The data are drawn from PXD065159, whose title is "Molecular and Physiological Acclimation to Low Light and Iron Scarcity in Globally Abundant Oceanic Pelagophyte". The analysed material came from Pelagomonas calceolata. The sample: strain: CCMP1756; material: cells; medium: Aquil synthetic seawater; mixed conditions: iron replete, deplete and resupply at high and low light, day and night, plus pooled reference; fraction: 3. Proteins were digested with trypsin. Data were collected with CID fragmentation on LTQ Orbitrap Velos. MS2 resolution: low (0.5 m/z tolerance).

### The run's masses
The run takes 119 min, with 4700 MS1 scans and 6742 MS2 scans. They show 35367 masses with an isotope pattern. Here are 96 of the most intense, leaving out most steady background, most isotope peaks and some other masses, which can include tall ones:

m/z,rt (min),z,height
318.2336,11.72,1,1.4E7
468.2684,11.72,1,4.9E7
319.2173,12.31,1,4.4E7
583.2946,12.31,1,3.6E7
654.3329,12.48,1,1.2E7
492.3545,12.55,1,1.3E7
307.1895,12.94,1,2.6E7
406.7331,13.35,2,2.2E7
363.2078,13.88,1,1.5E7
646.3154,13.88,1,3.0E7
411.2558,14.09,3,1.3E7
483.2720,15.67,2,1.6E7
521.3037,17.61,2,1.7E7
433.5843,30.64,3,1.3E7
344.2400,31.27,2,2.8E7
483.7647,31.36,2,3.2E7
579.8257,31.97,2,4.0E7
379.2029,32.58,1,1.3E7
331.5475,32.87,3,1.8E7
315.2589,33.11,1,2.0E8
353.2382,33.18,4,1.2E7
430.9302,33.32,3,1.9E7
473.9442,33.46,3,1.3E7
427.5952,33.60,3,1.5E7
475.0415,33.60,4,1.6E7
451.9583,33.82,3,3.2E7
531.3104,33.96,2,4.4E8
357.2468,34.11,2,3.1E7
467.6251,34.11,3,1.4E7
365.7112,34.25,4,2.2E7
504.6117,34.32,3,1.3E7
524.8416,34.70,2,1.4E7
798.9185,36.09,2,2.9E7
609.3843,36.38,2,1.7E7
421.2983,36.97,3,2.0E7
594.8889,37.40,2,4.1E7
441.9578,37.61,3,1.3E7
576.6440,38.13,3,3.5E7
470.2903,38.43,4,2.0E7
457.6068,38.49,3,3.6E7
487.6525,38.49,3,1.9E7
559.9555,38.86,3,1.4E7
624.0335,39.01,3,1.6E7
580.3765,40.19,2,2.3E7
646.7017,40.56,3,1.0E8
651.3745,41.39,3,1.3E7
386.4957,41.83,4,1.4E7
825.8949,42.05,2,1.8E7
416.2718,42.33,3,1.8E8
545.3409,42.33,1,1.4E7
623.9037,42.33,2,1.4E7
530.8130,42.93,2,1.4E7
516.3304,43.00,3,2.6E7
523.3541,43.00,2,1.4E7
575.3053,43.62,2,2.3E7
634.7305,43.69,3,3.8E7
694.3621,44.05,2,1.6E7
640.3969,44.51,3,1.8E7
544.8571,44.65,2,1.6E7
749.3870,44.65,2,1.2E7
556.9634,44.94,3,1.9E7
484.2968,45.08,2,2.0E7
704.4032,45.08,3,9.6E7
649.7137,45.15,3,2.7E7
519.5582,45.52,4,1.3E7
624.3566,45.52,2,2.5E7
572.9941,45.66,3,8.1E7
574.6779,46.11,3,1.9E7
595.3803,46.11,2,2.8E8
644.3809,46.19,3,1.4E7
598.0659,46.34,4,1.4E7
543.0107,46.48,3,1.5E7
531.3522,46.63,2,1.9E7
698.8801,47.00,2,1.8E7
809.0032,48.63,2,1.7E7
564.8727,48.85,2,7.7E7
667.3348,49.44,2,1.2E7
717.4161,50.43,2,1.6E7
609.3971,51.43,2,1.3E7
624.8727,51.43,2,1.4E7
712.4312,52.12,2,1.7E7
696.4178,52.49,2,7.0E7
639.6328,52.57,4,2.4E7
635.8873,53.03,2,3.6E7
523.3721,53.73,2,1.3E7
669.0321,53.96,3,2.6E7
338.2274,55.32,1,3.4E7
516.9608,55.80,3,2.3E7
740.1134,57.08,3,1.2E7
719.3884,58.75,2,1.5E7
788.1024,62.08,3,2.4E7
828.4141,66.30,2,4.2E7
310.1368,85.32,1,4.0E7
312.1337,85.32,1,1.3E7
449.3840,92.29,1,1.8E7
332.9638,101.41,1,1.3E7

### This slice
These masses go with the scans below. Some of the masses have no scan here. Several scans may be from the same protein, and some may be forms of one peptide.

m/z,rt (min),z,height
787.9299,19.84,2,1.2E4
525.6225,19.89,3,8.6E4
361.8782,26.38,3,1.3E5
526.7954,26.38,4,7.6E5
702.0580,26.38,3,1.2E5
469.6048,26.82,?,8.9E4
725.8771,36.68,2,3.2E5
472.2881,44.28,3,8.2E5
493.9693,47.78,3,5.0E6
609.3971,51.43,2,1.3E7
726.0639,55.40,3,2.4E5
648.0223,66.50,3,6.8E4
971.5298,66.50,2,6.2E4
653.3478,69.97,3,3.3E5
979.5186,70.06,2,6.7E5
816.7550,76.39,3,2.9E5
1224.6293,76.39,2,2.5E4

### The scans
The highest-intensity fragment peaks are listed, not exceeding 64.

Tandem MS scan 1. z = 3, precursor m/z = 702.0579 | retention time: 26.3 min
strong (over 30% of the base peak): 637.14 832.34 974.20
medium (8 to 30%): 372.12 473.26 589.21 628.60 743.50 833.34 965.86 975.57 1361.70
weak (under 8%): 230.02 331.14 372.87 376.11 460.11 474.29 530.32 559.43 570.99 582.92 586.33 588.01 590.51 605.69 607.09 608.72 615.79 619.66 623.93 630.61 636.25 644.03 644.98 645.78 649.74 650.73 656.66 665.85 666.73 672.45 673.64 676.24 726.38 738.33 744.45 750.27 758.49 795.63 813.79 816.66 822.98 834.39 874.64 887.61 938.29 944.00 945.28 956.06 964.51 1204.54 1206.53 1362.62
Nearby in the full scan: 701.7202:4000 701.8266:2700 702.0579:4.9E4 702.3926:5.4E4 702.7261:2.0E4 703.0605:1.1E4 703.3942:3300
Peptide candidates:
- [+229.1629]-TEEQDGK[+229.1629]DNRPK[+229.1629] (prob. 0.99)
Source protein: methionine adenosyltransferase (PECAL_5P18070, A0A8J2T0S0)
Fragment assignments: 473.26 -> y2, 743.50 -> y4, 372.12 -> y4^2, 637.14 -> y7^2, 758.49 -> y9^2, 822.98 -> y10^2, 887.61 -> y11^2, 331.14 -> b1, 589.21 -> b3, 832.34 -> b5, 623.93 -> b7^2, 1361.70 -> b8, 738.33 -> b9^2, 726.38 -> y4-17, 628.60 -> y7-17^2, 474.29 -> y2 isotope, 744.45 -> y4 isotope, 833.34 -> b5 isotope, 1362.62 -> b8 isotope

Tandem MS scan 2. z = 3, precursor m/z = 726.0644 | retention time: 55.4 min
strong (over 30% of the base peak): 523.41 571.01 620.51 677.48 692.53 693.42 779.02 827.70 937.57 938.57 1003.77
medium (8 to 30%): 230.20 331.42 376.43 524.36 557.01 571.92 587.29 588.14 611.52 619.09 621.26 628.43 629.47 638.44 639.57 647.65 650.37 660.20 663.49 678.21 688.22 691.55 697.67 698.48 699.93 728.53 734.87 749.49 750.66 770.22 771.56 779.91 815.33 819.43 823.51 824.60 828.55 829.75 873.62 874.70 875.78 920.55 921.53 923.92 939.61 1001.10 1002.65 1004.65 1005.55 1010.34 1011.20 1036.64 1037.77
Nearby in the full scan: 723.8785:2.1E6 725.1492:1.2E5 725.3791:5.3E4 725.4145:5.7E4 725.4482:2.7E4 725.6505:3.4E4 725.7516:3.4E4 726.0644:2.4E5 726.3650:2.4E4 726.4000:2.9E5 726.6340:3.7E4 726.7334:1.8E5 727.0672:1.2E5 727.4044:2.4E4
Peptide candidates:
- [+229.1629]-TPSLVFEHVNNADFK[+229.1629] (prob. 0.99)
Source protein: non-specific serine/threonine protein kinase (PECAL_3P23730, A0A8J2SK69)
Fragment assignments: 376.43 -> y1, 523.41 -> y2, 638.44 -> y3, 823.51 -> y5, 937.57 -> y6, 1036.64 -> y7, 587.29 -> y8^2, 628.43 -> b4, 1003.77 -> b7, 571.01 -> b8^2, 620.51 -> b9^2, 677.48 -> b10^2, 770.22 -> b12^2, 827.70 -> b13^2, 920.55 -> y6-17, 611.52 -> b9-18^2, 524.36 -> y2 isotope, 629.47 -> b4 isotope, 639.57 -> y3 isotope, 938.57 -> y6 isotope, 1004.65 -> b7 isotope, 1037.77 -> y7 isotope

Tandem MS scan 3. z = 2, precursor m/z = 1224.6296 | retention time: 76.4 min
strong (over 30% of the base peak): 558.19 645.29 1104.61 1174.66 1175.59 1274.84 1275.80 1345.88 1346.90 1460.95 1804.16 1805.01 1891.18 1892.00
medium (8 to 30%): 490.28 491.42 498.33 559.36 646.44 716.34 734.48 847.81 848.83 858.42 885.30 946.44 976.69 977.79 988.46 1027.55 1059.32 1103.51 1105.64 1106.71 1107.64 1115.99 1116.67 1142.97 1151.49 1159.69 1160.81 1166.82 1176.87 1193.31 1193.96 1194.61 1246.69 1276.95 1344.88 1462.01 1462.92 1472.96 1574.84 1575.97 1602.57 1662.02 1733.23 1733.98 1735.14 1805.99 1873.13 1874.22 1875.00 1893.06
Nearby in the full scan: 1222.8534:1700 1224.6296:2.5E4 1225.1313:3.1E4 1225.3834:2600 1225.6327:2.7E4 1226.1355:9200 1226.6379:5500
Peptide candidates:
- [+229.1629]-FLPFIEQVAADNSAASPEIAE (prob. 0.99)
Source protein: Cyanate lyase C-terminal domain-containing protein (PCAL00307_LOCUS7140, A0A7S3ZS37)
Fragment assignments: 558.19 -> y5, 645.29 -> y6, 716.34 -> y7, 988.46 -> y10, 1103.51 -> y11, 1174.66 -> y12, 1344.88 -> y14, 1472.96 -> y15, 490.28 -> b2, 734.48 -> b4, 847.81 -> b5, 976.69 -> b6, 1104.61 -> b7, 1274.84 -> b9, 1345.88 -> b10, 1460.95 -> b11, 1574.84 -> b12, 1662.02 -> b13, 1733.23 -> b14, 1804.16 -> b15, 1891.18 -> b16, 1873.13 -> b16-18, 1246.69 -> a9, 646.44 -> y6 isotope, 977.79 -> b6 isotope, 1105.64 -> b7 isotope, 1275.80 -> b9 isotope, 1346.90 -> b10 isotope, 1462.01 -> b11 isotope, 1575.97 -> b12 isotope, 1805.01 -> b15 isotope, 1892.00 -> b16 isotope

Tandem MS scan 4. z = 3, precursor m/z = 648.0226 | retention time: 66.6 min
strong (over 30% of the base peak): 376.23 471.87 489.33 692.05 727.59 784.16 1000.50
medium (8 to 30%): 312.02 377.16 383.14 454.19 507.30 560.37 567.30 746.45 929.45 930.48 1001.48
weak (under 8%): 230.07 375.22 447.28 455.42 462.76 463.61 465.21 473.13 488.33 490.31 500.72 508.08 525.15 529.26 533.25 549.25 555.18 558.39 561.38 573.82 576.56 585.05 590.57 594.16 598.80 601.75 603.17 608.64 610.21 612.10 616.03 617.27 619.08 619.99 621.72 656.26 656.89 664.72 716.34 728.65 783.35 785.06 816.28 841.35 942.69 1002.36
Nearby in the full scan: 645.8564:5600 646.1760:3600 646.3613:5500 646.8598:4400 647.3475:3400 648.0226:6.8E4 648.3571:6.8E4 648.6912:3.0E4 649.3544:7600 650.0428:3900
Peptide candidates:
- [+42.0106]-MEERDILAPVDAALK[+229.1629] (prob. 0.99)
Source protein: PFU domain-containing protein (PCAL00307_LOCUS19786, A0A7S4A5N3)
Fragment assignments: 376.23 -> y1, 489.33 -> y2, 560.37 -> y3, 746.45 -> y5, 942.69 -> y7, 471.87 -> y7^2, 507.30 -> y8^2, 816.28 -> b6, 929.45 -> b7, 465.21 -> b7^2, 1000.50 -> b8, 500.72 -> b8^2, 549.25 -> b9^2, 598.80 -> b10^2, 656.26 -> b11^2, 692.05 -> b12^2, 727.59 -> b13^2, 784.16 -> b14^2, 377.16 -> y1 isotope, 490.31 -> y2 isotope, 561.38 -> y3 isotope, 930.48 -> b7 isotope, 1001.48 -> b8 isotope

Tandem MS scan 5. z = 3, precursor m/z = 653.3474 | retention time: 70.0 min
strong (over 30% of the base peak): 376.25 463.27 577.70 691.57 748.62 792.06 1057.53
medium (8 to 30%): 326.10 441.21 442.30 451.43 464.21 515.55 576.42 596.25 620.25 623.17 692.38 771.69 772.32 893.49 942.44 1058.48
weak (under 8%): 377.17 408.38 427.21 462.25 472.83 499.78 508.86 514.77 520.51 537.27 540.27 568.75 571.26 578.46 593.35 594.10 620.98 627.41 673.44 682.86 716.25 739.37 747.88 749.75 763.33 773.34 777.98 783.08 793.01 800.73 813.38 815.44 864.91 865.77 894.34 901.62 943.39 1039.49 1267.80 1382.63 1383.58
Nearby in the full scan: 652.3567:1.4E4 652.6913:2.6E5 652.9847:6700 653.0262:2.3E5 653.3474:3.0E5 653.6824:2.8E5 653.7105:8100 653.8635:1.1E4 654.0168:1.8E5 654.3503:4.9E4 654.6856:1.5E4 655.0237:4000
Peptide candidates:
- [+229.1629]-YFSWEDPIDLSK[+229.1629] (prob. 0.99)
Source protein: methionine adenosyltransferase (PECAL_5P18070, A0A8J2T0S0)
Fragment assignments: 376.25 -> y1, 463.27 -> y2, 576.42 -> y3, 691.57 -> y4, 901.62 -> y6, 451.43 -> y6^2, 508.86 -> y7^2, 540.27 -> b2, 627.41 -> b3, 813.38 -> b4, 942.44 -> b5, 1057.53 -> b6, 577.70 -> b7^2, 1382.63 -> b9, 748.62 -> b10^2, 792.06 -> b11^2, 673.44 -> y4-18, 442.30 -> y6-18^2, 1039.49 -> b6-18, 568.75 -> b7-18^2, 682.86 -> b9-18^2, 739.37 -> b10-18^2, 377.17 -> y1 isotope, 464.21 -> y2 isotope, 692.38 -> y4 isotope, 943.39 -> b5 isotope, 1058.48 -> b6 isotope, 1383.58 -> b9 isotope

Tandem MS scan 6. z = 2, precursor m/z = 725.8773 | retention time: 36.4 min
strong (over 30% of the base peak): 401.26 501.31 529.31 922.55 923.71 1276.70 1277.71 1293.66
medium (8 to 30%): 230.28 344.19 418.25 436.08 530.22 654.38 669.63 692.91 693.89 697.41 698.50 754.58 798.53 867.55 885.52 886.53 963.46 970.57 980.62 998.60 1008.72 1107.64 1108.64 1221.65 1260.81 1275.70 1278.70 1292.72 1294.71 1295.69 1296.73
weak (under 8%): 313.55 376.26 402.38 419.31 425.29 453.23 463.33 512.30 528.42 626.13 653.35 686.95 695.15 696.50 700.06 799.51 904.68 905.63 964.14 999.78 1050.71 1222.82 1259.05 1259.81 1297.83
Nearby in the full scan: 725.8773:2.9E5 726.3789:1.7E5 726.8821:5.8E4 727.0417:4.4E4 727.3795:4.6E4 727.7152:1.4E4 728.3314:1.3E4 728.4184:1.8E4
Peptide candidates:
- [+229.1629]-NGQPATSIYDR (prob. 0.99)
Source protein: methionine adenosyltransferase (PECAL_5P18070, A0A8J2T0S0)
Fragment assignments: 453.23 -> y3, 653.35 -> y5, 922.55 -> y8, 1050.71 -> y9, 1107.64 -> y10, 344.19 -> b1, 401.26 -> b2, 529.31 -> b3, 697.41 -> b5, 798.53 -> b6, 885.52 -> b7, 998.60 -> b8, 1276.70 -> b10, 905.63 -> y8-17, 512.30 -> b3-17, 867.55 -> b7-18, 980.62 -> b8-18, 501.31 -> a3, 970.57 -> a8, 402.38 -> b2 isotope, 530.22 -> b3 isotope, 799.51 -> b6 isotope, 886.53 -> b7 isotope, 923.71 -> y8 isotope, 999.78 -> b8 isotope, 1108.64 -> y10 isotope, 1277.71 -> b10 isotope

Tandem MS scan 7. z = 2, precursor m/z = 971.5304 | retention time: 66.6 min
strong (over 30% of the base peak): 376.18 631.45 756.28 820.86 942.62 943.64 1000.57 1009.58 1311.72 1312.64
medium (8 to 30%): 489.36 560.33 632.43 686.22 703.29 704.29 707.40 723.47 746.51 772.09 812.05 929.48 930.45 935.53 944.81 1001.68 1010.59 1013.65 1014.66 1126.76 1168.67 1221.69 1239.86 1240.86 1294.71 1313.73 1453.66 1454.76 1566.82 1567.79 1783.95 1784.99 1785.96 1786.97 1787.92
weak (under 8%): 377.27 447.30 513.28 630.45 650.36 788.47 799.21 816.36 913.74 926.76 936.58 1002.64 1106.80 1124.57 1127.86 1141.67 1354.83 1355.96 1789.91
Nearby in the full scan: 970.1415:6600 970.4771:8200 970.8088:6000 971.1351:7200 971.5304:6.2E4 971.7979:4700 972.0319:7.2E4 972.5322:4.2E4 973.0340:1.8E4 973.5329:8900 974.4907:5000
The same neutral mass as scan 4, in a different charge state and at about the same time. Recurring here: scan 4's b6, b7, b8, y1, y2, y3, y5 and y7.
Peptide candidates:
- [+42.0106]-MEERDILAPVDAALK[+229.1629] (prob. 0.99)
Source protein: PFU domain-containing protein (PCAL00307_LOCUS19786, A0A7S4A5N3)
Fragment assignments: 376.18 -> y1, 489.36 -> y2, 560.33 -> y3, 631.45 -> y4, 746.51 -> y5, 942.62 -> y7, 1013.65 -> y8, 1126.76 -> y9, 1239.86 -> y10, 1354.83 -> y11, 756.28 -> y12^2, 820.86 -> y13^2, 703.29 -> b5, 816.36 -> b6, 929.48 -> b7, 1000.57 -> b8, 1311.72 -> b11, 1453.66 -> b13, 1566.82 -> b14, 686.22 -> b5-17, 799.21 -> b6-17, 1294.71 -> b11-17, 788.47 -> a6, 1168.67 -> a10, 377.27 -> y1 isotope, 632.43 -> y4 isotope, 704.29 -> b5 isotope, 930.45 -> b7 isotope, 943.64 -> y7 isotope, 1001.68 -> b8 isotope, 1014.66 -> y8 isotope, 1127.86 -> y9 isotope, 1312.64 -> b11 isotope, 1355.96 -> y11 isotope, 1454.76 -> b13 isotope, 1567.79 -> b14 isotope

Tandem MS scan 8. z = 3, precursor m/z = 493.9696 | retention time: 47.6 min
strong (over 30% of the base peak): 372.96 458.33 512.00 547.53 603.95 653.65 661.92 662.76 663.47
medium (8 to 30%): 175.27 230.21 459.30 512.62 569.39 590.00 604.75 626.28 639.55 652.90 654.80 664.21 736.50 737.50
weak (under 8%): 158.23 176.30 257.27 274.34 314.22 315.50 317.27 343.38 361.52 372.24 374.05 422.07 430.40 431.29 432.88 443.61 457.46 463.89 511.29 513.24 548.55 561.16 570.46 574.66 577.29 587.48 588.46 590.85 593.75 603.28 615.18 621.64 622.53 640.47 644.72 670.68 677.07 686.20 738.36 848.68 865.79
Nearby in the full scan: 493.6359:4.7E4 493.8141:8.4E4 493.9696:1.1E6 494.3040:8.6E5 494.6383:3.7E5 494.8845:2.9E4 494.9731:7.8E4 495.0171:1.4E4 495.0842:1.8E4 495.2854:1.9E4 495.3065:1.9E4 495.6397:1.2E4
Peptide candidates:
- [+229.1629]-LDYDK[+229.1629]IVR (prob. 0.99)
Source protein: methionine adenosyltransferase (PECAL_5P18070, A0A8J2T0S0)
Fragment assignments: 175.27 -> y1, 274.34 -> y2, 372.96 -> y4^2, 512.00 -> y6^2, 569.39 -> y7^2, 343.38 -> b1, 458.33 -> b2, 736.50 -> b4, 547.53 -> b5^2, 603.95 -> b6^2, 653.65 -> b7^2, 158.23 -> y1-17, 257.27 -> y2-17, 459.30 -> b2 isotope, 737.50 -> b4 isotope

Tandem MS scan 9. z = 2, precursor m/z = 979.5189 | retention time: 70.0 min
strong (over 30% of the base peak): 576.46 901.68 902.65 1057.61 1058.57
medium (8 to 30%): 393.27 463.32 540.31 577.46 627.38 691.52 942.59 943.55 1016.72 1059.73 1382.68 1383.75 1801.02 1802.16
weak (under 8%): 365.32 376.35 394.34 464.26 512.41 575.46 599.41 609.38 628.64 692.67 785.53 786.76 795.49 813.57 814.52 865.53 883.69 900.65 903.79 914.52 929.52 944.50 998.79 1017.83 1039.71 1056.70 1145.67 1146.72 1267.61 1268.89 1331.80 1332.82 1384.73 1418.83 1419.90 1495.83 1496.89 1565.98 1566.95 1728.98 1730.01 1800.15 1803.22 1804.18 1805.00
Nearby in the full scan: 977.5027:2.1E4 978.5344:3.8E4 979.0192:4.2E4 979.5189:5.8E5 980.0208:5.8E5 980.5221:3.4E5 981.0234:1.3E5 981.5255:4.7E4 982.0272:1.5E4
The same neutral mass as scan 5, in a different charge state and at about the same time. The peaks in common include scan 5's b5, b6, b9, y1, y2, y3, y4 and y6.
Peptide candidates:
- [+229.1629]-YFSWEDPIDLSK[+229.1629] (prob. 0.99)
Source protein: methionine adenosyltransferase (PECAL_5P18070, A0A8J2T0S0)
Fragment assignments: 376.35 -> y1, 463.32 -> y2, 576.46 -> y3, 691.52 -> y4, 901.68 -> y6, 1016.72 -> y7, 1145.67 -> y8, 1331.80 -> y9, 1418.83 -> y10, 1565.98 -> y11, 393.27 -> b1, 540.31 -> b2, 627.38 -> b3, 813.57 -> b4, 942.59 -> b5, 1057.61 -> b6, 1267.61 -> b8, 1382.68 -> b9, 1495.83 -> b10, 883.69 -> y6-18, 998.79 -> y7-18, 609.38 -> b3-18, 795.49 -> b4-18, 1039.71 -> b6-18, 365.32 -> a1, 512.41 -> a2, 599.41 -> a3, 785.53 -> a4, 914.52 -> a5, 394.34 -> b1 isotope, 464.26 -> y2 isotope, 577.46 -> y3 isotope, 692.67 -> y4 isotope, 814.52 -> b4 isotope, 902.65 -> y6 isotope, 943.55 -> b5 isotope, 1017.83 -> y7 isotope, 1058.57 -> b6 isotope, 1146.72 -> y8 isotope, 1332.82 -> y9 isotope, 1383.75 -> b9 isotope, 1419.90 -> y10 isotope, 1496.89 -> b10 isotope, 1566.95 -> y11 isotope

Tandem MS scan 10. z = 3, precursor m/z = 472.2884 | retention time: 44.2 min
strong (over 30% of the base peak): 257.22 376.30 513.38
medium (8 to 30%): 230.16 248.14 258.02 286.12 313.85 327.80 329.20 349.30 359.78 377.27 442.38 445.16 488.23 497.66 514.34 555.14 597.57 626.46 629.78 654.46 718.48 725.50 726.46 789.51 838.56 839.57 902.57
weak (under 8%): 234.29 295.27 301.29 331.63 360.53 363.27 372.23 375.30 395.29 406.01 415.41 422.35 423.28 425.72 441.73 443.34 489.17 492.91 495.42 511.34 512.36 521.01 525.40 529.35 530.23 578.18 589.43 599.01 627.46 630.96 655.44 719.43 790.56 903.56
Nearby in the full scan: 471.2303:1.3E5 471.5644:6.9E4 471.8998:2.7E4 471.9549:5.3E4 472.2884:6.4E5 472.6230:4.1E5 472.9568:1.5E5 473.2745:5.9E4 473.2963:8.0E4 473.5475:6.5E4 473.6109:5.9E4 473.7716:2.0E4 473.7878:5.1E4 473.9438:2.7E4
Peptide candidates:
- [+229.1629]-VLM[+15.9949]EAIHK[+229.1629] (prob. 0.99)
Source protein: Large ribosomal subunit protein eL19 domain-containing protein (PCAL00307_LOCUS18394, A0A6S8XEU5)
Fragment assignments: 376.30 -> y1, 513.38 -> y2, 257.22 -> y2^2, 626.46 -> y3, 313.85 -> y3^2, 349.30 -> y4^2, 329.20 -> b1, 442.38 -> b2, 589.43 -> b3, 718.48 -> b4, 359.78 -> b4^2, 789.51 -> b5, 395.29 -> b5^2, 902.57 -> b6, 495.42 -> y2-18, 301.29 -> a1, 377.27 -> y1 isotope, 443.34 -> b2 isotope, 514.34 -> y2 isotope, 627.46 -> y3 isotope, 719.43 -> b4 isotope, 790.56 -> b5 isotope, 903.56 -> b6 isotope

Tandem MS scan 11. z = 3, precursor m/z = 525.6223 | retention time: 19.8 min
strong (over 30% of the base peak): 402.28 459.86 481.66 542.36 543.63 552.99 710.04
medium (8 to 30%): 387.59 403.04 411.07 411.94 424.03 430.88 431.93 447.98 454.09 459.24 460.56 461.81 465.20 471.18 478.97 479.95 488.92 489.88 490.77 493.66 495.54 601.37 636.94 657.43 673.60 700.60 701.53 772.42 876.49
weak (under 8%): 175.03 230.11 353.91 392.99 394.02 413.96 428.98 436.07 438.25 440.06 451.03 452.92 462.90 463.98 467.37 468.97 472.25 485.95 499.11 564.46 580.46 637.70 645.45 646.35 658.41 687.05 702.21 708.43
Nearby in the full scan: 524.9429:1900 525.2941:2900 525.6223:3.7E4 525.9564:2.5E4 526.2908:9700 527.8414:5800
Peptide candidates:
- [+229.1629]-K[+229.1629]TDDDAPAQR (prob. 0.95)
Source protein: HMG box domain-containing protein (PECAL_5P25930, A0A8J2SVE9)
Fragment assignments: 175.03 -> y1, 471.18 -> y4, 542.36 -> y5, 657.43 -> y6, 772.42 -> y7, 402.28 -> b3^2, 459.86 -> b4^2, 552.99 -> b6^2, 601.37 -> b7^2, 636.94 -> b8^2, 658.41 -> y6 isotope

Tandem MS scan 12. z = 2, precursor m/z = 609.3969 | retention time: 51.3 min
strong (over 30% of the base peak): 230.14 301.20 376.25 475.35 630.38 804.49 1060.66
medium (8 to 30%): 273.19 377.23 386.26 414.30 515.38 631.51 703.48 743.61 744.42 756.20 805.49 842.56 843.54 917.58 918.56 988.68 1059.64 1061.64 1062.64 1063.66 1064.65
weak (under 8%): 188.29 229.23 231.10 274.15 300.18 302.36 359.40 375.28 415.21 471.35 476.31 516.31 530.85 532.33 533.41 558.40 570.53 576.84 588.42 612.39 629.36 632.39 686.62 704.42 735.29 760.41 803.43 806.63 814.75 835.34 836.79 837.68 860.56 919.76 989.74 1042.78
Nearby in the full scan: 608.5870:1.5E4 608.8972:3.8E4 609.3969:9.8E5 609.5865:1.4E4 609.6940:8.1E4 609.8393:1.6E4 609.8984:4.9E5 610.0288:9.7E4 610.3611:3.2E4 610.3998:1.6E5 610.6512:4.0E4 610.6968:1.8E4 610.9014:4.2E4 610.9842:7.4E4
Peptide candidates:
- [+229.1629]-AITDIVK[+229.1629] (prob. 0.99)
Source protein: methionine adenosyltransferase (PECAL_5P18070, A0A8J2T0S0)
Fragment assignments: 376.25 -> y1, 475.35 -> y2, 588.42 -> y3, 703.48 -> y4, 804.49 -> y5, 917.58 -> y6, 301.20 -> b1, 414.30 -> b2, 515.38 -> b3, 630.38 -> b4, 743.61 -> b5, 842.56 -> b6, 612.39 -> b4-18, 273.19 -> a1, 386.26 -> a2, 377.23 -> y1 isotope, 415.21 -> b2 isotope, 476.31 -> y2 isotope, 516.31 -> b3 isotope, 631.51 -> b4 isotope, 704.42 -> y4 isotope, 744.42 -> b5 isotope, 805.49 -> y5 isotope, 843.54 -> b6 isotope, 918.56 -> y6 isotope

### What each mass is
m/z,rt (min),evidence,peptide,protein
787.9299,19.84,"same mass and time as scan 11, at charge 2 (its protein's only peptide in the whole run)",[+229.1629]-K[+229.1629]TDDDAPAQR,HMG box domain-containing protein (A0A8J2SVE9) (rests on one peptide)
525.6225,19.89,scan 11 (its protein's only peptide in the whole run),[+229.1629]-K[+229.1629]TDDDAPAQR,HMG box domain-containing protein (A0A8J2SVE9) (rests on one peptide)
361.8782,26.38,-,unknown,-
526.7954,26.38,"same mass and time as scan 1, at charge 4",[+229.1629]-TEEQDGK[+229.1629]DNRPK[+229.1629],methionine adenosyltransferase (A0A8J2T0S0)
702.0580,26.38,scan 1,[+229.1629]-TEEQDGK[+229.1629]DNRPK[+229.1629],methionine adenosyltransferase (A0A8J2T0S0)
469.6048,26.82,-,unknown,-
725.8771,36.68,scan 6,[+229.1629]-NGQPATSIYDR,methionine adenosyltransferase (A0A8J2T0S0)
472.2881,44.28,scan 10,[+229.1629]-VLM[+15.9949]EAIHK[+229.1629],Large ribosomal subunit protein eL19 domain-containing protein (A0A6S8XEU5)
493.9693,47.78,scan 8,[+229.1629]-LDYDK[+229.1629]IVR,methionine adenosyltransferase (A0A8J2T0S0)
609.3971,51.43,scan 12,[+229.1629]-AITDIVK[+229.1629],methionine adenosyltransferase (A0A8J2T0S0)
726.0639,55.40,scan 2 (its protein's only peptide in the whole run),[+229.1629]-TPSLVFEHVNNADFK[+229.1629],non-specific serine/threonine protein kinase (A0A8J2SK69) (rests on one peptide)
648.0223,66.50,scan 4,[+42.0106]-MEERDILAPVDAALK[+229.1629],PFU domain-containing protein (A0A7S4A5N3)
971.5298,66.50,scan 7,[+42.0106]-MEERDILAPVDAALK[+229.1629],PFU domain-containing protein (A0A7S4A5N3)
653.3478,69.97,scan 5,[+229.1629]-YFSWEDPIDLSK[+229.1629],methionine adenosyltransferase (A0A8J2T0S0)
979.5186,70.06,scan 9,[+229.1629]-YFSWEDPIDLSK[+229.1629],methionine adenosyltransferase (A0A8J2T0S0)
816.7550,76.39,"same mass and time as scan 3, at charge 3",[+229.1629]-FLPFIEQVAADNSAASPEIAE,Cyanate lyase C-terminal domain-containing protein (A0A7S3ZS37)
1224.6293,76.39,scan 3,[+229.1629]-FLPFIEQVAADNSAASPEIAE,Cyanate lyase C-terminal domain-containing protein (A0A7S3ZS37)

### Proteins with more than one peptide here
- Scans 1, 5, 6, 8, 9 and 12: 5 peptides of methionine adenosyltransferase (PECAL_5P18070, A0A8J2T0S0). These scans cover residues 923-930, 1073-1084, 1118-1128, 1237-1243 and 1285-1296 of its 1322 residues.